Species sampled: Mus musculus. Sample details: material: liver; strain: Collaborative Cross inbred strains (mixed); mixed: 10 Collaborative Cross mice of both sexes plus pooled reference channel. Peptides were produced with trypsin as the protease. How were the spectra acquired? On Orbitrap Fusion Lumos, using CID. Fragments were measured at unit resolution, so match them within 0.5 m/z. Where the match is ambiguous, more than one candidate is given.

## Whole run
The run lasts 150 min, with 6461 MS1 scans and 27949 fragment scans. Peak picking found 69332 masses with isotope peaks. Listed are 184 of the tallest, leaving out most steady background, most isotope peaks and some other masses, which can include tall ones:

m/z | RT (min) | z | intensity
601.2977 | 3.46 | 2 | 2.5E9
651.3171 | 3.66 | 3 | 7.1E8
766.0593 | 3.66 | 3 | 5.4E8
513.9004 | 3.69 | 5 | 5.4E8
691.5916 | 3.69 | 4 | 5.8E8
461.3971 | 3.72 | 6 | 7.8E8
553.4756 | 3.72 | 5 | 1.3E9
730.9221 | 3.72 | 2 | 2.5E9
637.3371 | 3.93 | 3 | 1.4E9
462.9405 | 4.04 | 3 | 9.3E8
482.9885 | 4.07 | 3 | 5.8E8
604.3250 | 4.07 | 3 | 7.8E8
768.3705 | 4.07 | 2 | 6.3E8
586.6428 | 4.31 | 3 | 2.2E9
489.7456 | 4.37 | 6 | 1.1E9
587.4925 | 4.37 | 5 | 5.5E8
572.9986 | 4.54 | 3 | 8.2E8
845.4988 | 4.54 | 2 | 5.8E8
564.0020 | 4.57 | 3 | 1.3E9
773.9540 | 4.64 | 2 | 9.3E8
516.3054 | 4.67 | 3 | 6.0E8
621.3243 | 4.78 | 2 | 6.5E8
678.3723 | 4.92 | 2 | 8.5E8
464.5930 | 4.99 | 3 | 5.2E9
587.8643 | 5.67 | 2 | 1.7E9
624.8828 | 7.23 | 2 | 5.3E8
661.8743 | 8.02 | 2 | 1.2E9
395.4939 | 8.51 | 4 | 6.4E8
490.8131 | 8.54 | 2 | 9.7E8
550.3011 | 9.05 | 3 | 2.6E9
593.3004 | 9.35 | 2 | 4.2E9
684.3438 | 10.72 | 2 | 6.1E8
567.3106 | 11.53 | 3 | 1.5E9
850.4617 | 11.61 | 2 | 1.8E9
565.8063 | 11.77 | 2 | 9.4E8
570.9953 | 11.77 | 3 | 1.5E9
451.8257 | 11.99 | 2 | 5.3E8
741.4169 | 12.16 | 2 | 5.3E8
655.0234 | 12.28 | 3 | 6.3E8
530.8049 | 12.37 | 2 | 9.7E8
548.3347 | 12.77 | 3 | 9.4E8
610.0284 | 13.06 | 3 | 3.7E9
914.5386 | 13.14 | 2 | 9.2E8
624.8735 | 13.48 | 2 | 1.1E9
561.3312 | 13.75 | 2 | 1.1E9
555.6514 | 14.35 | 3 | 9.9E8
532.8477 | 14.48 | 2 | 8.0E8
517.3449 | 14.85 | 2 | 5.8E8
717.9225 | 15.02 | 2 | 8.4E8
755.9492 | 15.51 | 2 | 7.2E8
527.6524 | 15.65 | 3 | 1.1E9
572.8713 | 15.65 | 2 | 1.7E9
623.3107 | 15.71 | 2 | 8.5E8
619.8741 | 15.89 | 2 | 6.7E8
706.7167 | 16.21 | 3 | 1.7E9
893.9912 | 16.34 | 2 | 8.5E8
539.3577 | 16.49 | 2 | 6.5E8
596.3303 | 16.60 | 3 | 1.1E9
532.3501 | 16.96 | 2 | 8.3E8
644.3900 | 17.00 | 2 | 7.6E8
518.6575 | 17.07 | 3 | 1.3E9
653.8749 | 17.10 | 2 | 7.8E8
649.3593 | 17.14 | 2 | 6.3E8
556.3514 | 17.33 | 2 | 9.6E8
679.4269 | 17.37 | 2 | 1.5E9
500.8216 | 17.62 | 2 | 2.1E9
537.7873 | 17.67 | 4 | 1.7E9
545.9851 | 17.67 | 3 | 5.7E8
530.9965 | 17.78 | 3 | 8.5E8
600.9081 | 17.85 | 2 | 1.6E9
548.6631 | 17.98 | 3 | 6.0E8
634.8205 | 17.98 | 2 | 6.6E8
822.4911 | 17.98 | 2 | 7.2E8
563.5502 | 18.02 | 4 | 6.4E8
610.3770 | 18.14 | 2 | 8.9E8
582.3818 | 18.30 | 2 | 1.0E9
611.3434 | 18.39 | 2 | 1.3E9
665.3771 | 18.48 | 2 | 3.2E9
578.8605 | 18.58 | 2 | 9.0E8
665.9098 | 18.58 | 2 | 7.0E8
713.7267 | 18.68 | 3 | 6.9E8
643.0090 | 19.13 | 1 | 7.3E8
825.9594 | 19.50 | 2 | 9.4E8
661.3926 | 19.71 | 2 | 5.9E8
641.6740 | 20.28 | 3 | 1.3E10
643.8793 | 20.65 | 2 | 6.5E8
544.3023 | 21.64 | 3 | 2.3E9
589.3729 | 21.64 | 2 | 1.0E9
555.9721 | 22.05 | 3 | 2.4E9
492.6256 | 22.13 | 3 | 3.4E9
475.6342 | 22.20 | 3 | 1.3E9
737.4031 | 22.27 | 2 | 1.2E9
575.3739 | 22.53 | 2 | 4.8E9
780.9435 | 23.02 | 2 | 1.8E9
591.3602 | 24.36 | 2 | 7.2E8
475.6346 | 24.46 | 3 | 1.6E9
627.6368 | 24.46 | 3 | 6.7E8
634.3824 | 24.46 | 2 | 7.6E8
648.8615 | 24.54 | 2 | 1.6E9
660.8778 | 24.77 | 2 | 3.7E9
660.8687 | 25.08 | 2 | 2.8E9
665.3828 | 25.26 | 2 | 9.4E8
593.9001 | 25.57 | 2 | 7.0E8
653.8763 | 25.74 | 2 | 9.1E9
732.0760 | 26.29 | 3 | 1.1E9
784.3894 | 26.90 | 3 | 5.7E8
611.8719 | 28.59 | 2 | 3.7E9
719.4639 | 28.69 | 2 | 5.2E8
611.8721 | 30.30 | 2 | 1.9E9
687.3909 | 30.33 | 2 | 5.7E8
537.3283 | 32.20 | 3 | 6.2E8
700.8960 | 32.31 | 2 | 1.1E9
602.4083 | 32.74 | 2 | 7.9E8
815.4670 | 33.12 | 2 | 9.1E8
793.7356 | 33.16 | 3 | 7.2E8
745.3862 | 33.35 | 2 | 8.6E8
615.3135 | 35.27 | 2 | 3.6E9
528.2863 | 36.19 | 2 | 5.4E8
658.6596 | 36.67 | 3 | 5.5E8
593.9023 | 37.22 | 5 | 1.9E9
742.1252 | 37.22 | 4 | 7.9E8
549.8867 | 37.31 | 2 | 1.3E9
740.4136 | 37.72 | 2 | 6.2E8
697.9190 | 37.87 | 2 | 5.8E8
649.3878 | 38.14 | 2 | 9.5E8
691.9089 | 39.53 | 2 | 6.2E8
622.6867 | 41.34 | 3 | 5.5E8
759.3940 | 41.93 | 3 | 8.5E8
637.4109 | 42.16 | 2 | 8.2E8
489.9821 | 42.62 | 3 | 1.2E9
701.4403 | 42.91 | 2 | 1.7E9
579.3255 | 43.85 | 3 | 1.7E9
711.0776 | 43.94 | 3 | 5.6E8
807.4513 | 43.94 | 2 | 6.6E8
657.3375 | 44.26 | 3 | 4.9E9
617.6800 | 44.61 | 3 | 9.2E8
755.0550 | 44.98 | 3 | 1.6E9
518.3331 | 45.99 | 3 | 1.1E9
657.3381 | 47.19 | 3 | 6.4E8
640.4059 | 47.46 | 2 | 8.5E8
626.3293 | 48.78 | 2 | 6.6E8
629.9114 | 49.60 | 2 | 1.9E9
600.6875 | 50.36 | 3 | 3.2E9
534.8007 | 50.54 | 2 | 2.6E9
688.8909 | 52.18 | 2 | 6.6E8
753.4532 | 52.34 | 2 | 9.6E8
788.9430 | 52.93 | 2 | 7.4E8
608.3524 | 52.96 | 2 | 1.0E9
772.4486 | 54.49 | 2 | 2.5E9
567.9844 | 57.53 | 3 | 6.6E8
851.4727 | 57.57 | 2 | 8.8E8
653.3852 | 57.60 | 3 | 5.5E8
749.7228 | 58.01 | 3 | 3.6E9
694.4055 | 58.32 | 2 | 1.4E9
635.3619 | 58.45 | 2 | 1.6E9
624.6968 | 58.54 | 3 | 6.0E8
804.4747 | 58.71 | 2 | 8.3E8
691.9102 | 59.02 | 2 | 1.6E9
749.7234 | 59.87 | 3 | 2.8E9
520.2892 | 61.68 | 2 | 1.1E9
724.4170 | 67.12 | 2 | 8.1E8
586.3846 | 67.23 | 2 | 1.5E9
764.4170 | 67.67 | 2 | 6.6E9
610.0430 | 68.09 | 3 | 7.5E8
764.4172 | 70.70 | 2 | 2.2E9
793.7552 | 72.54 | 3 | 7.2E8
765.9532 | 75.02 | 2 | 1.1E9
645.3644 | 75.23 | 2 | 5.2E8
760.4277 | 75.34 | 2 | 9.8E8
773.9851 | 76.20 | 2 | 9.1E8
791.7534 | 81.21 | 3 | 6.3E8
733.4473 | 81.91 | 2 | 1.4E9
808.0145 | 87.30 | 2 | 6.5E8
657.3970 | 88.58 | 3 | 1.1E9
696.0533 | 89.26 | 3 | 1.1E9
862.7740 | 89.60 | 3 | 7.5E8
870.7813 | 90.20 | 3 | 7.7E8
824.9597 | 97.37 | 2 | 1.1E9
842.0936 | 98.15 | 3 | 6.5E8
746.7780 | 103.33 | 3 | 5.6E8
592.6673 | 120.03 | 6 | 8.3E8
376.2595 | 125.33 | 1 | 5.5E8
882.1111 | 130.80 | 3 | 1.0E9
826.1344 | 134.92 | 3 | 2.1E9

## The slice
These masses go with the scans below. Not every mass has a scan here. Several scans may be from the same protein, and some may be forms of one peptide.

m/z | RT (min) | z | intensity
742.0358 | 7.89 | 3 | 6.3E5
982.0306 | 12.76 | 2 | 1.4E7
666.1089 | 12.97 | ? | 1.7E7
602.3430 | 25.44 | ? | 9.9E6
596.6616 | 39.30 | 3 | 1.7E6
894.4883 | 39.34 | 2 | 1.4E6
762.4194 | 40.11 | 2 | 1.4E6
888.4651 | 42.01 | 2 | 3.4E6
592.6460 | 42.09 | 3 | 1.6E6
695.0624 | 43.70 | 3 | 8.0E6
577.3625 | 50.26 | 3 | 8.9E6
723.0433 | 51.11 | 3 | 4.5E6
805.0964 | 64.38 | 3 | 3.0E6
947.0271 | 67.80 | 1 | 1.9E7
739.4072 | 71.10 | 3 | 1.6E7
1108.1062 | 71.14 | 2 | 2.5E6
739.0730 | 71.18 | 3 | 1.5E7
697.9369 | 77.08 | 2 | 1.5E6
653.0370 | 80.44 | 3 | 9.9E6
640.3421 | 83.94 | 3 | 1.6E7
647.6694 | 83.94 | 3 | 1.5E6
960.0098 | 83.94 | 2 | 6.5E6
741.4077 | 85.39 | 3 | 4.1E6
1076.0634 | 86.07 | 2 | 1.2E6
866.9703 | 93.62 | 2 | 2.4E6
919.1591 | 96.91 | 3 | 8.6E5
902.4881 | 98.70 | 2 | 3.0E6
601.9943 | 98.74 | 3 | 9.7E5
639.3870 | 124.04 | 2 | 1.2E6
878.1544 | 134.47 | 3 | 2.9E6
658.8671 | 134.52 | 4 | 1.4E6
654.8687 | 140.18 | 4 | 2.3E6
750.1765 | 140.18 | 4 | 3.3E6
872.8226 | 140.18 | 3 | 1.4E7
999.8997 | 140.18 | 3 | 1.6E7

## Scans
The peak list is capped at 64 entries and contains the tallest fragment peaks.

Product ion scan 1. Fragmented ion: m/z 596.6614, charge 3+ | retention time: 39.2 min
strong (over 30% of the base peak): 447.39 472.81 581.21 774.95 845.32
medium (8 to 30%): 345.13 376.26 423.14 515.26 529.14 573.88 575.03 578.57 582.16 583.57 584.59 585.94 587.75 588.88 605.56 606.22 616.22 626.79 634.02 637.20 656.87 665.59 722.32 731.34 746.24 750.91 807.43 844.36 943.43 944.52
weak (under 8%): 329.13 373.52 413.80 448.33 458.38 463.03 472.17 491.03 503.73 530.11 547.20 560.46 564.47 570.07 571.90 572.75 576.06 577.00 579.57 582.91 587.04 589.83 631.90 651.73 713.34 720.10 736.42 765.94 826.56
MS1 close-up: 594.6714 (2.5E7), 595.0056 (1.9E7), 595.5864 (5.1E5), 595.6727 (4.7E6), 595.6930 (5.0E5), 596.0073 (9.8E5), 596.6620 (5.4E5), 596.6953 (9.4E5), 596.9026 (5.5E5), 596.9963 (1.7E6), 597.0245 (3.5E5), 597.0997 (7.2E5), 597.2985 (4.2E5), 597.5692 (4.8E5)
Interpretation: [TMT6plex]-GSEQDVVIDTGLGLR [99%]
Source protein: Acyl-coenzyme A thioesterase MBLAC2 (Mblac2, Q8BL86)
Assigned peaks: y3 at 345.13, y4 at 458.38, y5 at 515.26, y6 at 616.22, y7 at 731.34, y8 at 844.36, y9 at 943.43, y9^2 at 472.17, b5 at 746.24, b6 at 845.32, b7 at 944.52, b7^2 at 472.81, b8^2 at 529.14, b10^2 at 637.20, b12^2 at 722.32, b13^2 at 750.91, b14^2 at 807.43, b11-H2O^2 at 656.87, y8^2 or b6^2 at 423.14

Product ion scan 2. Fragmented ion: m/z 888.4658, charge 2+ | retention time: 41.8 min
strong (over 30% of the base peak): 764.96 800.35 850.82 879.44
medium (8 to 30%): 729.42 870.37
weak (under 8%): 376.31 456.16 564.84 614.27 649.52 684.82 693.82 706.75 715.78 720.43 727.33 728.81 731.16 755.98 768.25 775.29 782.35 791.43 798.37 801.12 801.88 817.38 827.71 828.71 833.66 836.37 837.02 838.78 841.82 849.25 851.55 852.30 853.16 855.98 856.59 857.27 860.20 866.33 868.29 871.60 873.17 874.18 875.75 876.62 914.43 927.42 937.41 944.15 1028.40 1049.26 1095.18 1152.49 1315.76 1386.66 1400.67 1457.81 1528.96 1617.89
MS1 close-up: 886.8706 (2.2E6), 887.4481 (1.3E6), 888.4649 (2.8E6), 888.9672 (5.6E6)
Interpretation: [TMT6plex]-AVLDVAETGTEAAAATG [95%]
Source protein: Serine protease inhibitor A3K (Serpina3k, P07759) (or a close relative)
Assigned peaks: y10 at 849.25, b5 at 727.33, b6 at 798.37, b7 at 927.42, b8 at 1028.40, b11 at 1315.76, b12 at 1386.66, y16-H2O^2 or b13^2 at 729.42, precursor-H2O^2 at 879.44

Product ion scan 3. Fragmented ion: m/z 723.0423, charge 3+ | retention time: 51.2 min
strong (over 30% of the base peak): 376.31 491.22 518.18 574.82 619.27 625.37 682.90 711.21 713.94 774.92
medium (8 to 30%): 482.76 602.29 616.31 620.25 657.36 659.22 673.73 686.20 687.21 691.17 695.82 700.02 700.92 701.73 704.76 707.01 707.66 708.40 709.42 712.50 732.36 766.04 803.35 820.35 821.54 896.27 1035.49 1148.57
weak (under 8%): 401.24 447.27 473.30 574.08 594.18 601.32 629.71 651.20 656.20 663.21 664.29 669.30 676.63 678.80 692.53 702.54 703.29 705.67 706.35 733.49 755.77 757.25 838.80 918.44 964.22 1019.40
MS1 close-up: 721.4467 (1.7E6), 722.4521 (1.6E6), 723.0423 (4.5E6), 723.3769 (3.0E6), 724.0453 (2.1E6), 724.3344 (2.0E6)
Interpretation: [TMT6plex]-QQEM[Oxidation]MAALTDAIQDK[TMT6plex] [60%]; or [TMT6plex]-QQEMM[Oxidation]AALTDAIQDK[TMT6plex] [40%]
Same sequence; the site is what is uncertain.
Source protein: Stalled ribosome sensor GCN1 (Gcn1, E9PVA8)
Assigned peaks for the leading candidate: y1 at 376.31, y2 at 491.22, y3 at 619.27, y4 at 732.36, y5 at 803.35, y6 at 918.44, y7 at 1019.40, b6^2 at 482.76, b7 at 1035.49, b7^2 at 518.18, b8 at 1148.57, b8^2 at 574.82, b9^2 at 625.37, b10^2 at 682.90, b12^2 at 774.92, b13^2 at 838.80, y2-H2O at 473.30, y3-H2O at 601.32, b9-H2O^2 at 616.31, b10-H2O^2 at 673.73, b11-H2O^2 at 709.42, b12-H2O^2 at 766.04, y9^2 or y3-NH3 at 602.29, y3 isotope at 620.25, y4 isotope at 733.49

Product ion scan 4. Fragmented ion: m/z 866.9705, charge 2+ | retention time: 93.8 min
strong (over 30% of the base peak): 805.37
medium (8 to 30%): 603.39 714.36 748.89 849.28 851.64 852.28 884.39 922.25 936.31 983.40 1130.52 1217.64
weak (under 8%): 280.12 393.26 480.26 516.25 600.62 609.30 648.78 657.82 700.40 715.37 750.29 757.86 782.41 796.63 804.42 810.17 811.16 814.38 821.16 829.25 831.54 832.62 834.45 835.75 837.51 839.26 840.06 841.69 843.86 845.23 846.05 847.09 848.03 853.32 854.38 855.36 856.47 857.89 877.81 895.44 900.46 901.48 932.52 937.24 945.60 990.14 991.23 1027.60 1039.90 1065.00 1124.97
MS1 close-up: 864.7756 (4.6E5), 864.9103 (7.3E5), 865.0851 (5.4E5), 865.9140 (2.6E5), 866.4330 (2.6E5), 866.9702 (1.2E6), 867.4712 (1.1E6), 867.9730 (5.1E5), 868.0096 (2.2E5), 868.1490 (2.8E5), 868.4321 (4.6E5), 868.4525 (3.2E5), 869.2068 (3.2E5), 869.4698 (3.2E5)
Interpretation: [TMT6plex]-NPDTNIVFSPLSIS [90%]
Source protein: Serine protease inhibitor A3K (Serpina3k, P07759) (or a close relative)
Assigned peaks: y5 at 516.25, y6 at 603.39, y7 at 750.29, y8 at 849.28, b6 at 884.39, b7 at 983.40, b8 at 1130.52, b9 at 1217.64

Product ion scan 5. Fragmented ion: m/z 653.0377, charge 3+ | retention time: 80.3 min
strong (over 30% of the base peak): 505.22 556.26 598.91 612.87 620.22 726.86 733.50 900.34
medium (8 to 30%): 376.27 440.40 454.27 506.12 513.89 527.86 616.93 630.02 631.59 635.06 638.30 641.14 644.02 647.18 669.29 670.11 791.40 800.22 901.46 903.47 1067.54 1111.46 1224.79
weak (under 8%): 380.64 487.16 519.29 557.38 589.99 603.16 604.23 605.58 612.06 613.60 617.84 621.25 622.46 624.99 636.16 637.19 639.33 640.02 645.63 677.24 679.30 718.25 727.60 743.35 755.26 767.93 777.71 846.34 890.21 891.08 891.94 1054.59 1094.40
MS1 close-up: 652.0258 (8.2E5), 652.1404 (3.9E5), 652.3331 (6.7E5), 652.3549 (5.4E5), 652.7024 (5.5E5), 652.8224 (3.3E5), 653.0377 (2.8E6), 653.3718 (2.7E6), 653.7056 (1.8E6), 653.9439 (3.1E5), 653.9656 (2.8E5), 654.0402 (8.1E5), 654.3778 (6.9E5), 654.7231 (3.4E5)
Interpretation: [TMT6plex]-RPYNFFGILDEK[TMT6plex] [99%]
Source protein: Transmembrane protein 62 (Tmem62, Q8BXJ9)
Assigned peaks: y1 at 376.27, y2 at 505.22, y3 at 620.22, y4 at 733.50, y5 at 846.34, y6 at 903.47, b4^2 at 380.64, b5^2 at 454.27, b6 at 1054.59, b6^2 at 527.86, b7 at 1111.46, b7^2 at 556.26, b8 at 1224.79, b8^2 at 612.87, b9^2 at 669.29, b10^2 at 726.86, b11^2 at 791.40, y2-H2O at 487.16, b4-NH3 at 743.35, precursor-H2O^3 at 647.18, y2 isotope at 506.12, y3 isotope at 621.25

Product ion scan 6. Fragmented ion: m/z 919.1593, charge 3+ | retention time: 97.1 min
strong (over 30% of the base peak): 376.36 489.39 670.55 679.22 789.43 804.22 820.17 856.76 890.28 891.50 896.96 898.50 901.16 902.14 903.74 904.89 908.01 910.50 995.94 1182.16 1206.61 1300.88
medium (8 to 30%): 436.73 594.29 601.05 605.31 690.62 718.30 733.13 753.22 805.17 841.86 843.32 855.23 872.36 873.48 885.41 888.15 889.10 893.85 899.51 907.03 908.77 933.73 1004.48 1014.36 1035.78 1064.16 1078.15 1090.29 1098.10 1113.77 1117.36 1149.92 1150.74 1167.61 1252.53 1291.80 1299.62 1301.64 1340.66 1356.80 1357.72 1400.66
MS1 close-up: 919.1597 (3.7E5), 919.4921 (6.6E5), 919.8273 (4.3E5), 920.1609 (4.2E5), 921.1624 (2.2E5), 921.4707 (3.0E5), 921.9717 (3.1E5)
Interpretation: [TMT6plex]-DLFIATYQAFPPMPNPPRPPTR [90%]
Source protein: Beta-arrestin-2 (Arrb2, Q91YI4)
Assigned peaks: y7 at 820.17, y12^2 at 679.22, y16^2 at 933.73, y20^2 at 1149.92, y21^2 at 1206.61, y21^3 at 804.22, b3 at 605.31, b4 at 718.30, b5 at 789.43, b6 at 890.28, b9 at 1252.53, y9-NH3 at 1014.36, b6-H2O at 872.36

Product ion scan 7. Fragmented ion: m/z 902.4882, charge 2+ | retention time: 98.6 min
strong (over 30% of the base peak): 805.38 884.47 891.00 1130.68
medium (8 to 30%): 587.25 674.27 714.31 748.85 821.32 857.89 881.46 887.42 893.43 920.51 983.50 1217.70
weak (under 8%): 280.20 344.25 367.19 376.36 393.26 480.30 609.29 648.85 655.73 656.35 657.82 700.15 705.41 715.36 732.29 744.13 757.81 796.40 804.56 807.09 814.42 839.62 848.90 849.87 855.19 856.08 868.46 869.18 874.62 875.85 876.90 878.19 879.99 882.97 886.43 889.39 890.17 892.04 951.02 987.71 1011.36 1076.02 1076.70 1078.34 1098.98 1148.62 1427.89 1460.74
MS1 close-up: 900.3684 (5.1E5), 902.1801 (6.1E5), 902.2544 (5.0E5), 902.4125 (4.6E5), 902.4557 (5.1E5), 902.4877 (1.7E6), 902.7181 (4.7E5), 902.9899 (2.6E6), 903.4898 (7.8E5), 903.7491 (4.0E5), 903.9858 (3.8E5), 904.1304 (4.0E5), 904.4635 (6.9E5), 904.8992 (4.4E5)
Relative to scan 4, the neutral mass is about 71.04 Da heavier. Shared peaks include scan 4's b6, b7, b8 and b9. Moved by the same mass: scan 4's y5 to 587.25 (y6 here), y6 to 674.27 (y7 here), y7 to 821.32 (y8 here), y8 to 920.51 (y9 here).
Interpretation: [TMT6plex]-NPDTNIVFSPLSISA [99%]
Source protein: Serine protease inhibitor A3K (Serpina3k, P07759) (or a close relative)
Assigned peaks: y6 at 587.25, y7 at 674.27, y8 at 821.32, y9 at 920.51, y14 at 1460.74, b1 at 344.25, b6 at 884.47, b7 at 983.50, b8 at 1130.68, b9 at 1217.70, b11 at 1427.89, y7-H2O at 656.35, precursor-H2O^2 at 893.43

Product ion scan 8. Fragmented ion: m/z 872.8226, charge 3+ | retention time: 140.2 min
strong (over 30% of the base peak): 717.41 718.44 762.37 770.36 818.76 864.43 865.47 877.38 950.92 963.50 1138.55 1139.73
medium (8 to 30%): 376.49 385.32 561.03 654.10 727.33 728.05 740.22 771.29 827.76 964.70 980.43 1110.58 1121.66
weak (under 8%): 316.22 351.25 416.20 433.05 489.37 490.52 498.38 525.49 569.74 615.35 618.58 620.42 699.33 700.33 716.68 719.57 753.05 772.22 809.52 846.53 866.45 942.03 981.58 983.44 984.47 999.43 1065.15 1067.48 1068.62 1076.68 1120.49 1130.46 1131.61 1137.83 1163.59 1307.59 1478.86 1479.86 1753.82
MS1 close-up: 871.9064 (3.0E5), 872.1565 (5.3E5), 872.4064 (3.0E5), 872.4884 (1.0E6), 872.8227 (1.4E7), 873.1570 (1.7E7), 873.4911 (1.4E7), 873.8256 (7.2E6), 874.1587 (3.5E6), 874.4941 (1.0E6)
Interpretation: [TMT6plex]-GEPDAAPLSAPAFSLVFPMLK[TMT6plex] [99%]
Source protein: Stalled ribosome sensor GCN1 (Gcn1, E9PVA8)
Assigned peaks: y1 at 376.49, y2 at 489.37, y3 at 620.42, y4 at 717.41, y5 at 864.43, y6 at 963.50, y7 at 1076.68, y8 at 1163.59, y11 at 1478.86, y11^2 at 740.22, b2 at 416.20, b5 at 699.33, b6 at 770.36, b8 at 980.43, b9 at 1067.48, b10 at 1138.55, b10^2 at 569.74, b11^2 at 618.58, b12^2 at 654.10, b13^2 at 727.33, b15^2 at 827.76, b16^2 at 877.38, b17^2 at 950.92, y5-H2O at 846.53, b10-H2O at 1120.49, b10-H2O^2 at 561.03, a10 at 1110.58, y13^2 or b15-H2O^2 at 818.76, y4 isotope at 718.44, b6 isotope at 771.29, y5 isotope at 865.47, b8 isotope at 981.58

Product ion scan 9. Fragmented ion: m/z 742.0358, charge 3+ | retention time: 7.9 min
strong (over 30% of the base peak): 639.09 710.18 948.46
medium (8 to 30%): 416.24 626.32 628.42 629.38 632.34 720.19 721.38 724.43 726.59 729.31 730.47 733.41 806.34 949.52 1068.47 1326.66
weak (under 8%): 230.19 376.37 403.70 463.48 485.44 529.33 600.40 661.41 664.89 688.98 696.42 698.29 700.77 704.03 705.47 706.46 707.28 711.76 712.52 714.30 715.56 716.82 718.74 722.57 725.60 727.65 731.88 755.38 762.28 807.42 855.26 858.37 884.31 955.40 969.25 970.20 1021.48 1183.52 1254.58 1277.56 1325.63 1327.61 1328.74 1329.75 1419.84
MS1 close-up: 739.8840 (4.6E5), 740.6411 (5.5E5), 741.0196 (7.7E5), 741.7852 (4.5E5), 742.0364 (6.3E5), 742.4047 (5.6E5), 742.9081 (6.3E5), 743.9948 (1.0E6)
Interpretation: [TMT6plex]-SSASVTGEPPLYPTGSDSSR [90%]
Source protein: Nuclear pore complex protein Nup214 (Nup214, Q80U93)
Assigned peaks: y8 at 806.34, y8^2 at 403.70, y9^2 at 485.44, y12^2 at 639.09, y14^2 at 731.88, b5 at 661.41, b6 at 762.28, b8 at 948.46, b11^2 at 628.42, b12^2 at 710.18, a2 at 376.37, y8 isotope at 807.42, b8 isotope at 949.52

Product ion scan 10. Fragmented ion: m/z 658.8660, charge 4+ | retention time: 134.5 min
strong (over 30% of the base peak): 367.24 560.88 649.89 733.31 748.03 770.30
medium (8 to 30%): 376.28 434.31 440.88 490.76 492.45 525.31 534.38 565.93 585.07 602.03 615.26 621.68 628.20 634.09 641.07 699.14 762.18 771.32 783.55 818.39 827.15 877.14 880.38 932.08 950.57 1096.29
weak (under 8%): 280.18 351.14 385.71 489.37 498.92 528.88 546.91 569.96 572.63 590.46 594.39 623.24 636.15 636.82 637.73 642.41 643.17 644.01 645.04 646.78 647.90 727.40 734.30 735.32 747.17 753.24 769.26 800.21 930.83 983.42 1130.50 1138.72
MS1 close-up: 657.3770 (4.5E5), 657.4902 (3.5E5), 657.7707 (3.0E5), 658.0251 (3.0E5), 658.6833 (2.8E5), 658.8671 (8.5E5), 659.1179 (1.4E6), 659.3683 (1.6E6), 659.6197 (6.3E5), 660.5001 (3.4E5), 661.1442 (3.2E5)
Against scan 8, this peptide measures about 15.99 Da heavier. Shared peaks include scan 8's b6, b13^2, b16^2, b17^2, y1 and y2. Shifted by that mass, divided by the ion's charge: that scan's y4 to 733.31, y5 to 880.38, y11^2 to 748.03.
Interpretation: [TMT6plex]-GEPDAAPLSAPAFSLVFPM[Oxidation]LK[TMT6plex] [99%]
Source protein: Stalled ribosome sensor GCN1 (Gcn1, E9PVA8)
Assigned peaks: y1 at 376.28, y2 at 489.37, y4 at 733.31, y4^2 at 367.24, y5 at 880.38, y5^2 at 440.88, y7^2 at 546.91, y8^2 at 590.46, y11^2 at 748.03, y12^2 at 783.55, y15^2 at 932.08, b4 at 628.20, b6 at 770.30, b7^2 at 434.31, b9^2 at 534.38, b13^2 at 727.40, b16^2 at 877.14, b17^2 at 950.57, b10-H2O^2 at 560.88, b8^2 or y6^2 at 490.76, b5 or y10^2 at 699.14, y13^2 or b15^2 at 827.15, y4 isotope at 734.30, b6 isotope at 771.32

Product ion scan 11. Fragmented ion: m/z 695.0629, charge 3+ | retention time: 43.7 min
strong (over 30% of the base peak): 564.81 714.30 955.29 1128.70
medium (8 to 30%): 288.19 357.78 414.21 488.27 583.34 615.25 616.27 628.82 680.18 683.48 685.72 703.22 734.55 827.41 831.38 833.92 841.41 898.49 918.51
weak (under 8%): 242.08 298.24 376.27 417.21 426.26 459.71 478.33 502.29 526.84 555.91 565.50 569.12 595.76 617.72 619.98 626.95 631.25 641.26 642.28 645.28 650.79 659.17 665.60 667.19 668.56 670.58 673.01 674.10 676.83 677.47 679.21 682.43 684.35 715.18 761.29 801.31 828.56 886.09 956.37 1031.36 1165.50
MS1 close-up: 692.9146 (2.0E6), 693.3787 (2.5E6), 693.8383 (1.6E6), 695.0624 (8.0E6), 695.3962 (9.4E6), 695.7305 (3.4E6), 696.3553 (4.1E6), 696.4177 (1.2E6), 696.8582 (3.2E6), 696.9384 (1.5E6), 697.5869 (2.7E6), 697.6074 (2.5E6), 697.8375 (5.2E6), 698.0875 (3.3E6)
Interpretation: [TMT6plex]-ANSLVLQPISQSQAEIR [99%]
Source protein: Putative pre-mRNA-splicing factor ATP-dependent RNA helicase DHX32 (Dhx32, Q8BZS9)
Assigned peaks: y2 at 288.19, y3 at 417.21, y4 at 488.27, y6 at 703.22, y7 at 831.38, y8 at 918.51, y8^2 at 459.71, y9 at 1031.36, y10 at 1128.70, y10^2 at 564.81, y11^2 at 628.82, y12^2 at 685.72, b3 at 502.29, b4 at 615.25, b5 at 714.30, b5^2 at 357.78, b6 at 827.41, b6^2 at 414.21, b8^2 at 526.84, b9 at 1165.50, b9^2 at 583.34, b10^2 at 626.95, b12^2 at 734.55, b14^2 at 833.92, b15^2 at 898.49, b16^2 at 955.29, b5 isotope at 715.18, b6 isotope at 828.56

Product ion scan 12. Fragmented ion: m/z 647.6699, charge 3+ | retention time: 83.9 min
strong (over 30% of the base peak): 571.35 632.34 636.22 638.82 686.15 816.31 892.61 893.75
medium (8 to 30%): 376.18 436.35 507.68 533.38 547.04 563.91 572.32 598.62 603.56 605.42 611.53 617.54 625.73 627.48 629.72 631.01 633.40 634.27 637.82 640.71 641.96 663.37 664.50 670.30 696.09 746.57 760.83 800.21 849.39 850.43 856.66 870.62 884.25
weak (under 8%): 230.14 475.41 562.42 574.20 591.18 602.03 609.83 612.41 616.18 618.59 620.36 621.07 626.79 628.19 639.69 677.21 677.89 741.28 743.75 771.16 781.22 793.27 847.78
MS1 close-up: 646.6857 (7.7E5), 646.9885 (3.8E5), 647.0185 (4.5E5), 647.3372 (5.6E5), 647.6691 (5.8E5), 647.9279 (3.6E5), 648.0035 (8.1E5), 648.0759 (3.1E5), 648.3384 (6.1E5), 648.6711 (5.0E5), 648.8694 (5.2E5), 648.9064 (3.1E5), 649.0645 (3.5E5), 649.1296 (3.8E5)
Interpretation: not identified

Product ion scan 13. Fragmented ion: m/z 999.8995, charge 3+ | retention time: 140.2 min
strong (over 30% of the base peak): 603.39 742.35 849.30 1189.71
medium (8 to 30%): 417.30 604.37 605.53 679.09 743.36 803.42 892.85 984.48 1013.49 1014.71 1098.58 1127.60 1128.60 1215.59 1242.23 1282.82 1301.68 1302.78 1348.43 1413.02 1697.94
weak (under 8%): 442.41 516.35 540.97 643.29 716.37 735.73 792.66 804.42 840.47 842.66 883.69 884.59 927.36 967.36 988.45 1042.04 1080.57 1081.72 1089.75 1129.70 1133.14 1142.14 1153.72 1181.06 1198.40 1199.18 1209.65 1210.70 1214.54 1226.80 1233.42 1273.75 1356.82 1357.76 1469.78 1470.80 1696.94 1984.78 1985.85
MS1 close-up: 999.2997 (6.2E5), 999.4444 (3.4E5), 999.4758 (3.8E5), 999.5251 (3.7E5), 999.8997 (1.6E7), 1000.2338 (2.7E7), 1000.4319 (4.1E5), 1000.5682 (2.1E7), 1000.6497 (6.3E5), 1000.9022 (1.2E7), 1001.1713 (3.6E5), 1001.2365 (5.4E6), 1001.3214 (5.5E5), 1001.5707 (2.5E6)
Interpretation: [TMT6plex]-IVSNVPQLEFLNLSSNPLSLSVLER [99%]
Source protein: Tubulin-specific chaperone cofactor E-like protein (Tbcel, Q8C5W3)
Assigned peaks: y3 at 417.30, y4 at 516.35, y5 at 603.39, y6 at 716.37, y7 at 803.42, y9 at 1013.49, y10 at 1127.60, y11 at 1214.54, y12 at 1301.68, b2 at 442.41, b4 at 643.29, b5 at 742.35, b7 at 967.36, b8 at 1080.57, b9 at 1209.65, b10 at 1356.82, b10^2 at 679.09, b11 at 1469.78, b12^2 at 792.66, b13 at 1696.94, b13^2 at 849.30, b14^2 at 892.85, b18^2 at 1098.58, b20^2 at 1198.40, b14-H2O^2 at 883.69, b16-H2O^2 or b16-NH3^2 at 984.48, y5 isotope at 604.37, b5 isotope at 743.36, y7 isotope at 804.42, b8 isotope at 1081.72, b10 isotope at 1357.76

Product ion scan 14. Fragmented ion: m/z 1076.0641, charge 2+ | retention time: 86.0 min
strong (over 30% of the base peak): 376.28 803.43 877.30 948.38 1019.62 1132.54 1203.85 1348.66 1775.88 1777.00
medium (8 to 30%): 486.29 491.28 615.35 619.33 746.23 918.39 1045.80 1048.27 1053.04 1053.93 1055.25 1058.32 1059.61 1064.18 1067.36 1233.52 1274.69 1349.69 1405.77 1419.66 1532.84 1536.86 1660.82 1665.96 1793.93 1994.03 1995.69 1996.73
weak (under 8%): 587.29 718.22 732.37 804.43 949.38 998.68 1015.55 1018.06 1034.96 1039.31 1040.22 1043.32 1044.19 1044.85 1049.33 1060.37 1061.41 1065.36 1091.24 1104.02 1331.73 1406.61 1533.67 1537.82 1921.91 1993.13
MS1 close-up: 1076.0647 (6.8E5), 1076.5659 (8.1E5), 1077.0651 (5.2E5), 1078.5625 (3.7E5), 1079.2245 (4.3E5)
Interpretation: [TMT6plex]-QQEMMAALTDAIQDK[TMT6plex] [99%]
Source protein: Stalled ribosome sensor GCN1 (Gcn1, E9PVA8)
Assigned peaks: y1 at 376.28, y2 at 491.28, y3 at 619.33, y4 at 732.37, y5 at 803.43, y6 at 918.39, y7 at 1019.62, y9 at 1203.85, y10 at 1274.69, y11 at 1405.77, y12 at 1536.86, y13 at 1665.96, y14 at 1793.93, b2 at 486.29, b3 at 615.35, b4 at 746.23, b5 at 877.30, b6 at 948.38, b9 at 1233.52, b10 at 1348.66, b11 at 1419.66, b12 at 1532.84, b13 at 1660.82, b14 at 1775.88, b10-NH3 at 1331.73, a3 at 587.29, a4 at 718.22, y8 or b8 at 1132.54, precursor-H2O^2 at 1067.36, y5 isotope at 804.43, b6 isotope at 949.38, b10 isotope at 1349.69, y11 isotope at 1406.61, b12 isotope at 1533.67, y12 isotope at 1537.82, b14 isotope at 1777.00

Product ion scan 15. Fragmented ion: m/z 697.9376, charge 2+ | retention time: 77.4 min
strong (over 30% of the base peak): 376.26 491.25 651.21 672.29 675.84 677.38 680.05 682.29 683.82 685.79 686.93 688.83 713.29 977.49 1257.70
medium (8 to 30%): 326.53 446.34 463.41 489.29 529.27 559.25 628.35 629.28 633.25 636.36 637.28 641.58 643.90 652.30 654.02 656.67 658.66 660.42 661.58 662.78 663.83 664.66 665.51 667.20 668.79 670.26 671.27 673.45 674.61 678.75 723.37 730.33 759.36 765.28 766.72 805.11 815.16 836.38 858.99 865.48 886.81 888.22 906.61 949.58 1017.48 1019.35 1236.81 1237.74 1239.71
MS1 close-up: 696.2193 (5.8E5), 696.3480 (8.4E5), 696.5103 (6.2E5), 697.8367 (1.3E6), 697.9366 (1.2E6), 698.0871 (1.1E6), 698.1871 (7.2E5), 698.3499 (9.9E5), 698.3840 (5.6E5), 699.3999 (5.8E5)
Interpretation: [TMT6plex]-SELLSFIK[TMT6plex] [99%]
Source protein: Integrator complex subunit 8 (Ints8, Q80V86)
Assigned peaks: y1 at 376.26, y2 at 489.29, y3 at 636.36, y4 at 723.37, y5 at 836.38, y6 at 949.58, b3 at 559.25, b4 at 672.29, b5 at 759.36, precursor-H2O^2 at 688.83

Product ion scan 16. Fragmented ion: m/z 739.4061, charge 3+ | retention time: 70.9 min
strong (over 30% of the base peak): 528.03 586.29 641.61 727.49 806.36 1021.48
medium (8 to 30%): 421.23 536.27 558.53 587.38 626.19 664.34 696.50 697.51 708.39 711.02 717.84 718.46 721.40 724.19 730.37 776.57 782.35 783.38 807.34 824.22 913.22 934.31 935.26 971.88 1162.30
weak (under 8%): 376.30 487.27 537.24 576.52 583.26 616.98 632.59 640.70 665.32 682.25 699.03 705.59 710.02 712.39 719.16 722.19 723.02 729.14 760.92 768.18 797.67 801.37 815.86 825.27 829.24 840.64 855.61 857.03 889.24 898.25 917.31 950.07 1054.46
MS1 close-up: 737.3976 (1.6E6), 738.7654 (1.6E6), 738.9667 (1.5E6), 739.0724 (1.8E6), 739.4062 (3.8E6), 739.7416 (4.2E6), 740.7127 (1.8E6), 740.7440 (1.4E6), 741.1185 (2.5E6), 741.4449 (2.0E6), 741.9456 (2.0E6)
Interpretation: [TMT6plex]-GSLVPVSNANLQAAQDFVR with an M+1 precursor [85%]
Source protein: Inter-alpha-trypsin inhibitor heavy chain H1 (Itih1, Q8K159)
Assigned peaks: y3 at 421.23, y4 at 536.27, y5 at 664.34, y7 at 806.36, y8 at 934.31, y11^2 at 616.98, y13^2 at 717.84, b3 at 487.27, b4 at 586.29, b6 at 782.35, b9 at 1054.46, b9^2 at 528.03, b11^2 at 641.61, b12^2 at 705.59, b14^2 at 776.57, b15^2 at 840.64, b17^2 at 971.88, b18^2 at 1021.48, y13-H2O^2 at 708.39, b12-H2O^2 at 696.50, y4 isotope at 537.24, b4 isotope at 587.38

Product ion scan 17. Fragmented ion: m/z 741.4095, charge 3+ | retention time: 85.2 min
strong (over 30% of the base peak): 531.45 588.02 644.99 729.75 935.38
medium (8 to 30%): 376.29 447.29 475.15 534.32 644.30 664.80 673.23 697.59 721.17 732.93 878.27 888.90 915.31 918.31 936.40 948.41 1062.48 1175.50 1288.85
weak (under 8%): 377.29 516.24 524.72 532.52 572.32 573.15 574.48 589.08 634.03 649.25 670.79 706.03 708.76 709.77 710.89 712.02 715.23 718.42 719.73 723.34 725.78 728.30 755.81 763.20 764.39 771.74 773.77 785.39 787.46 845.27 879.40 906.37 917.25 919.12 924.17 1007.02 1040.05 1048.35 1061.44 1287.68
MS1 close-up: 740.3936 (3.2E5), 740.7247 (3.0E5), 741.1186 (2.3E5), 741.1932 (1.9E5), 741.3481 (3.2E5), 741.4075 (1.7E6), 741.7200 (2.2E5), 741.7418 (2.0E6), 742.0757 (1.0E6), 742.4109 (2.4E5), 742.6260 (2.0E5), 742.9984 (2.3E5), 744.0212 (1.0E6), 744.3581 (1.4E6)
Interpretation: [TMT6plex]-NDLGVGYLLLGDNDSAK[TMT6plex] [99%]
Source protein: Aspartyl/asparaginyl beta-hydroxylase (Asph, Q8BSY0)
Assigned peaks: y1 at 376.29, y2 at 447.29, y3 at 534.32, y4 at 649.25, y6 at 878.27, y7 at 935.38, y8^2 at 524.72, b3 at 572.32, b5 at 728.30, b6 at 785.39, b7 at 948.41, b8 at 1061.44, b8^2 at 531.45, b9^2 at 588.02, b10 at 1287.68, b10^2 at 644.30, b11^2 at 673.23, b13^2 at 787.46, b15^2 at 888.90, y7-NH3 at 918.31, y1 isotope at 377.29, y7-NH3 isotope at 919.12, y7 isotope at 936.40

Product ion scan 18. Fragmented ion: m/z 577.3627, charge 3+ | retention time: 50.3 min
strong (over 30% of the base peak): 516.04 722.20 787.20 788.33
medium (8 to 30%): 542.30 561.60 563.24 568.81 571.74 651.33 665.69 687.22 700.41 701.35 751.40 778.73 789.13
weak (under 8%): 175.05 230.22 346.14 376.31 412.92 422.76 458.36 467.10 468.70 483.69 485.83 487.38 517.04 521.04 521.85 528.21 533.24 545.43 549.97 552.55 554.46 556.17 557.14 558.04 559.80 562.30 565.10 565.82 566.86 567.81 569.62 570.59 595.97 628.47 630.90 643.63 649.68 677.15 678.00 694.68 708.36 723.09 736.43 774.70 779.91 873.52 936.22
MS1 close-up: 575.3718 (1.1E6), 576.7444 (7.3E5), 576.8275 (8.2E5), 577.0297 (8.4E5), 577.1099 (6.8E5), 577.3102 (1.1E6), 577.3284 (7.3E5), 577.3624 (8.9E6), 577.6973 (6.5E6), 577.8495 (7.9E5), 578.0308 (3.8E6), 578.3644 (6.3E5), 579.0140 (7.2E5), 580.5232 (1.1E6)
Interpretation: [TMT6plex]-TVGK[TMT6plex]ADIWLIR [98%]
Source protein: UDP-glucuronosyltransferase 2A3 (Ugt2a3, Q8BWQ1)
Assigned peaks: y1 at 175.05, y9^2 at 651.33, b3 at 487.38, b5^2 at 458.36, b6^2 at 516.04, b8^2 at 665.69, b9^2 at 722.20, b10^2 at 778.73, b7-H2O^2 at 563.24, y5 or y10^2 at 700.41, precursor-H2O^3 at 571.74

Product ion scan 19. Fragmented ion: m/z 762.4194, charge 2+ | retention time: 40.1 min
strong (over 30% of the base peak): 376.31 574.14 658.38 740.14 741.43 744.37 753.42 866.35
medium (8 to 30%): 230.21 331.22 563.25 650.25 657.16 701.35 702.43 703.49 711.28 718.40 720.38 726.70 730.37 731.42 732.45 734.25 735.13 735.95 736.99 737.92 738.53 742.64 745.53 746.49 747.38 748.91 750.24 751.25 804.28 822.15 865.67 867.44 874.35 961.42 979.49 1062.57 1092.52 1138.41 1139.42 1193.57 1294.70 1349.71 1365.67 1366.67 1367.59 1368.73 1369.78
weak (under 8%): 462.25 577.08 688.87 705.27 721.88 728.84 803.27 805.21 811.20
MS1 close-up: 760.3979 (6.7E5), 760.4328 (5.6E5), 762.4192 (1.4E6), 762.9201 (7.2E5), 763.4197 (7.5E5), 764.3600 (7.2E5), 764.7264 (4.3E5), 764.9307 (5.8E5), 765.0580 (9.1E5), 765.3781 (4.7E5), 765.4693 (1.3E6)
Interpretation: [TMT6plex]-TMTSTDLLSAVR [99%]
Source protein: UDP-glucuronosyltransferase 2A3 (Ugt2a3, Q8BWQ1)
Assigned peaks: y6 at 658.38, y8 at 874.35, y10 at 1062.57, y11 at 1193.57, b1 at 331.22, b2 at 462.25, b3 at 563.25, b4 at 650.25, b6 at 866.35, b7 at 979.49, b8 at 1092.52, b11 at 1349.71, y9 or b7-H2O at 961.42, precursor-H2O^2 at 753.42, b6 isotope at 867.44

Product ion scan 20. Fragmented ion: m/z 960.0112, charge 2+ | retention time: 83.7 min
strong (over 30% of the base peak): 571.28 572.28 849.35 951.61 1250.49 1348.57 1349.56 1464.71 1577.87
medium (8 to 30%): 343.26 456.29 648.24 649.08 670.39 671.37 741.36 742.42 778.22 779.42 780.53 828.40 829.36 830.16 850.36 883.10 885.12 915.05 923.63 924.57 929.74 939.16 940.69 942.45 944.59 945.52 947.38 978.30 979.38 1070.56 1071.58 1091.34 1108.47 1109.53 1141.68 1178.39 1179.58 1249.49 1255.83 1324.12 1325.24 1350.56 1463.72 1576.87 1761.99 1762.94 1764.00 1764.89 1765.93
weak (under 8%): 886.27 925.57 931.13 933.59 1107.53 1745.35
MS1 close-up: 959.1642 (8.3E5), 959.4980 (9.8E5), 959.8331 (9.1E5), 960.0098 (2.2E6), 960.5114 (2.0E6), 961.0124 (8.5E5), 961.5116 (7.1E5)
Interpretation: [TMT6plex]-ILDVASLEALNEC[Carbamidomethyl]SR [99%]
Source protein: Stalled ribosome sensor GCN1 (Gcn1, E9PVA8)
Assigned peaks: y6 at 778.22, y7 at 849.35, y8 at 978.30, y9 at 1091.34, y10 at 1178.39, y11 at 1249.49, y12 at 1348.57, y13 at 1463.72, b1 at 343.26, b2 at 456.29, b3 at 571.28, b4 at 670.39, b5 at 741.36, b6 at 828.40, b8 at 1070.56, b9 at 1141.68, y5-NH3 at 648.24, b3 isotope at 572.28, b4 isotope at 671.37, y7 isotope at 850.36

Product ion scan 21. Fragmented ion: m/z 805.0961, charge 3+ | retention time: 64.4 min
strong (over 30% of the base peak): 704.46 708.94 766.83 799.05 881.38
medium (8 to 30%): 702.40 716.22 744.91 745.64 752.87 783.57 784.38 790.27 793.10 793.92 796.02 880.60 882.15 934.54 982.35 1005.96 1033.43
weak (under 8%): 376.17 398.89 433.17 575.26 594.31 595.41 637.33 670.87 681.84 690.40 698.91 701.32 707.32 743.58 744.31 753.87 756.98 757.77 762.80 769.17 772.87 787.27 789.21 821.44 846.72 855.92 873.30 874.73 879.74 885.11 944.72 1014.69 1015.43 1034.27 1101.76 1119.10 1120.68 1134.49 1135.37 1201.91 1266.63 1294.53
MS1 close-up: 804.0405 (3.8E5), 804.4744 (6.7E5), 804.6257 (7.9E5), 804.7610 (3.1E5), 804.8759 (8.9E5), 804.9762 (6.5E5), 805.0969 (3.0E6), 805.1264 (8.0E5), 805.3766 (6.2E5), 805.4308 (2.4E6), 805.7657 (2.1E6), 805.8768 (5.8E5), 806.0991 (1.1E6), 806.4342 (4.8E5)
Interpretation: [TMT6plex]-VNTYNIVTC[Carbamidomethyl]HTPFGGFK[TMT6plex] [99%]
Source protein: Aldehyde dehydrogenase X, mitochondrial (Aldh1b1, Q9CZS1)
Assigned peaks: y1 at 376.17, y4 at 637.33, y5 at 784.38, y6 at 881.38, y7 at 982.35, b4 at 707.32, b5 at 821.44, b6 at 934.54, b7 at 1033.43, b8 at 1134.49, b9 at 1294.53, b10^2 at 716.22, b11^2 at 766.83, b7-H2O at 1015.43, precursor-H2O^3 at 799.05, b7 isotope at 1034.27, b8 isotope at 1135.37

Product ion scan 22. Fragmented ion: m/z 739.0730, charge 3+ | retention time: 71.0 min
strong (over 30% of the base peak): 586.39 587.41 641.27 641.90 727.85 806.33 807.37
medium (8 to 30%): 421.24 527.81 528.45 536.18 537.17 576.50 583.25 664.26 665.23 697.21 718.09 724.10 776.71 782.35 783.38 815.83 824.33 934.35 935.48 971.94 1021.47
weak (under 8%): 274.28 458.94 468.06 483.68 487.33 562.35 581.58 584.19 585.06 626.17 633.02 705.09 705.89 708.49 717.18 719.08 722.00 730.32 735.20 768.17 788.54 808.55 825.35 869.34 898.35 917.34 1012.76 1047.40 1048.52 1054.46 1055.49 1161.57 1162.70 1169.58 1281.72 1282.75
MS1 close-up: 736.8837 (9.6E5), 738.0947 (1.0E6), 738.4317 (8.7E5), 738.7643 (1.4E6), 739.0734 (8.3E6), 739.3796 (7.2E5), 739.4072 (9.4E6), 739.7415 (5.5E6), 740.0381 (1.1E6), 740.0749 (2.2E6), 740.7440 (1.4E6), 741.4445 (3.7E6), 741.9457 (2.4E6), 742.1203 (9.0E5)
Interpretation: [TMT6plex]-GSLVPVSNANLQAAQDFVR [99%]
Source protein: Inter-alpha-trypsin inhibitor heavy chain H1 (Itih1, Q8K159)
Assigned peaks: y2 at 274.28, y3 at 421.24, y4 at 536.18, y5 at 664.26, y6 at 735.20, y7 at 806.33, y8 at 934.35, y9 at 1047.40, y10 at 1161.57, y15^2 at 815.83, b3 at 487.33, b4 at 586.39, b6 at 782.35, b7 at 869.34, b9 at 1054.46, b9^2 at 527.81, b11 at 1281.72, b11^2 at 641.27, b14^2 at 776.71, b17^2 at 971.94, b18^2 at 1021.47, y8-NH3 at 917.34, y4 isotope at 537.17, b4 isotope at 587.41, y5 isotope at 665.23, y8 isotope at 935.48, y9 isotope at 1048.52, y10 isotope at 1162.70

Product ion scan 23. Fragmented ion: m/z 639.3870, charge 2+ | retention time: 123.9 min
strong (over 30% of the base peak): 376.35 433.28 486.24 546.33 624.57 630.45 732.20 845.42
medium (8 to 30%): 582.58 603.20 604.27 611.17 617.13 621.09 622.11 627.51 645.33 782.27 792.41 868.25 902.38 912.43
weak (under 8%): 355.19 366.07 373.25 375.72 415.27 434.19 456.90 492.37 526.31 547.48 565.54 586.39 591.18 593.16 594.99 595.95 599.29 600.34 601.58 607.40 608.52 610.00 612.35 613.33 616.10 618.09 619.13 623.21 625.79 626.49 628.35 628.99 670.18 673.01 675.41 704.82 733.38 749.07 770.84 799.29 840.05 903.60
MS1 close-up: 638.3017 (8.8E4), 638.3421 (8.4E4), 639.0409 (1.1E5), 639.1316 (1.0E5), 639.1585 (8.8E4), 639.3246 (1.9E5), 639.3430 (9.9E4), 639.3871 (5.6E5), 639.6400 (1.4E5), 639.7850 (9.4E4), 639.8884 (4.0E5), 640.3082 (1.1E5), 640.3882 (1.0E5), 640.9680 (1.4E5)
Interpretation: [TMT6plex]-M[Oxidation]VQQLGK[TMT6plex] [75%]
Source protein: ATP-binding cassette sub-family C member 4 (Abcc4, E9Q236), if the peptide is right
Assigned peaks: y1 at 376.35, y2 at 433.28, y3 at 546.33, b3 at 604.27, b4 at 732.20, b5 at 845.42, b6 at 902.38, y2-H2O at 415.27, precursor-H2O^2 at 630.45, y2 isotope at 434.19, y3 isotope at 547.48, b4 isotope at 733.38

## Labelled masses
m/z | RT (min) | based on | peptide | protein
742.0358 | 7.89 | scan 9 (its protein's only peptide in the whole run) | [TMT6plex]-SSASVTGEPPLYPTGSDSSR | Nup214 (rests on one peptide)
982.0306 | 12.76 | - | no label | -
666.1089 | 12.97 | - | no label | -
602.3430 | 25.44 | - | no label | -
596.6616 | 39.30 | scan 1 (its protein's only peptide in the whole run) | [TMT6plex]-GSEQDVVIDTGLGLR | Mblac2 (rests on one peptide)
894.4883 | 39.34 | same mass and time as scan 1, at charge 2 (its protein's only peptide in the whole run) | [TMT6plex]-GSEQDVVIDTGLGLR | Mblac2 (rests on one peptide)
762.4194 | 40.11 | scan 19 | [TMT6plex]-TMTSTDLLSAVR | Ugt2a3
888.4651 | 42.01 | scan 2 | [TMT6plex]-AVLDVAETGTEAAAATG | Serpina3k (or a close relative)
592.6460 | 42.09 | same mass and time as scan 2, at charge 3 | [TMT6plex]-AVLDVAETGTEAAAATG | Serpina3k (or a close relative)
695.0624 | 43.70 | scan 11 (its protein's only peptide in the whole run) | [TMT6plex]-ANSLVLQPISQSQAEIR | Dhx32 (rests on one peptide)
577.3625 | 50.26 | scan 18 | [TMT6plex]-TVGK[TMT6plex]ADIWLIR | Ugt2a3
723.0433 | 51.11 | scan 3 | [TMT6plex]-QQEM[Oxidation]MAALTDAIQDK[TMT6plex] (site uncertain) | Gcn1
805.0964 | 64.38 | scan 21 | [TMT6plex]-VNTYNIVTC[Carbamidomethyl]HTPFGGFK[TMT6plex] | Aldh1b1
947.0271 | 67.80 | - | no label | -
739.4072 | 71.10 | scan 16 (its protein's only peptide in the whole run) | [TMT6plex]-GSLVPVSNANLQAAQDFVR with an M+1 precursor | Itih1 (rests on one peptide)
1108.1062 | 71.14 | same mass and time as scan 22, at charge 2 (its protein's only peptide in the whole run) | [TMT6plex]-GSLVPVSNANLQAAQDFVR | Itih1 (rests on one peptide)
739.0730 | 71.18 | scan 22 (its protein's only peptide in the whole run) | [TMT6plex]-GSLVPVSNANLQAAQDFVR | Itih1 (rests on one peptide)
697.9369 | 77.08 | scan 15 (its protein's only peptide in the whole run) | [TMT6plex]-SELLSFIK[TMT6plex] | Ints8 (rests on one peptide)
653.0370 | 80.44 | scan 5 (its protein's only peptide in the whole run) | [TMT6plex]-RPYNFFGILDEK[TMT6plex] | Tmem62 (rests on one peptide)
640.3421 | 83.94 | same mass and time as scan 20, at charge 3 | [TMT6plex]-ILDVASLEALNEC[Carbamidomethyl]SR | Gcn1
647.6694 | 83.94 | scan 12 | no label | -
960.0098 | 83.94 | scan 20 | [TMT6plex]-ILDVASLEALNEC[Carbamidomethyl]SR | Gcn1
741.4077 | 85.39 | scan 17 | [TMT6plex]-NDLGVGYLLLGDNDSAK[TMT6plex] | Asph
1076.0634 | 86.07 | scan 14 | [TMT6plex]-QQEMMAALTDAIQDK[TMT6plex] | Gcn1
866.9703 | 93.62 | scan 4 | [TMT6plex]-NPDTNIVFSPLSIS | Serpina3k (or a close relative)
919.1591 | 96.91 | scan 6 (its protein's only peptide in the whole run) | [TMT6plex]-DLFIATYQAFPPMPNPPRPPTR | Arrb2 (rests on one peptide)
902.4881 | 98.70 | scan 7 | [TMT6plex]-NPDTNIVFSPLSISA | Serpina3k (or a close relative)
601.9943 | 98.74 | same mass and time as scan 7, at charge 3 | [TMT6plex]-NPDTNIVFSPLSISA | Serpina3k (or a close relative)
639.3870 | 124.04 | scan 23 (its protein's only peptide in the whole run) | [TMT6plex]-M[Oxidation]VQQLGK[TMT6plex] (uncertain) | Abcc4, if the peptide is right (rests on one peptide)
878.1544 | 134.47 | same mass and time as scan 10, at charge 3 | [TMT6plex]-GEPDAAPLSAPAFSLVFPM[Oxidation]LK[TMT6plex] | Gcn1
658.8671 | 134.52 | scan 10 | [TMT6plex]-GEPDAAPLSAPAFSLVFPM[Oxidation]LK[TMT6plex] | Gcn1
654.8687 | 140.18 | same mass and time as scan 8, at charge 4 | [TMT6plex]-GEPDAAPLSAPAFSLVFPMLK[TMT6plex] | Gcn1
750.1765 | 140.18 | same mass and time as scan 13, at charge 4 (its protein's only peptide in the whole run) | [TMT6plex]-IVSNVPQLEFLNLSSNPLSLSVLER | Tbcel (rests on one peptide)
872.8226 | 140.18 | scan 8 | [TMT6plex]-GEPDAAPLSAPAFSLVFPMLK[TMT6plex] | Gcn1
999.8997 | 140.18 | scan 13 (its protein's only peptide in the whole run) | [TMT6plex]-IVSNVPQLEFLNLSSNPLSLSVLER | Tbcel (rests on one peptide)

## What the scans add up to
- Scans 2, 4 and 7: 3 peptides of Serine protease inhibitor A3K (Serpina3k, P07759). These scans cover residues 67-81 and 361-377 of its 418 residues. Each could also come from a close relative.
- Scans 3, 8, 10, 14 and 20: 3 peptides of Stalled ribosome sensor GCN1 (Gcn1, E9PVA8). These scans cover residues 966-986, 1415-1429 and 2635-2649 of its 2671 residues.
- Scans 18 and 19: 2 peptides of UDP-glucuronosyltransferase 2A3 (Ugt2a3, Q8BWQ1). These scans cover residues 249-259 and 419-430 of its 534 residues.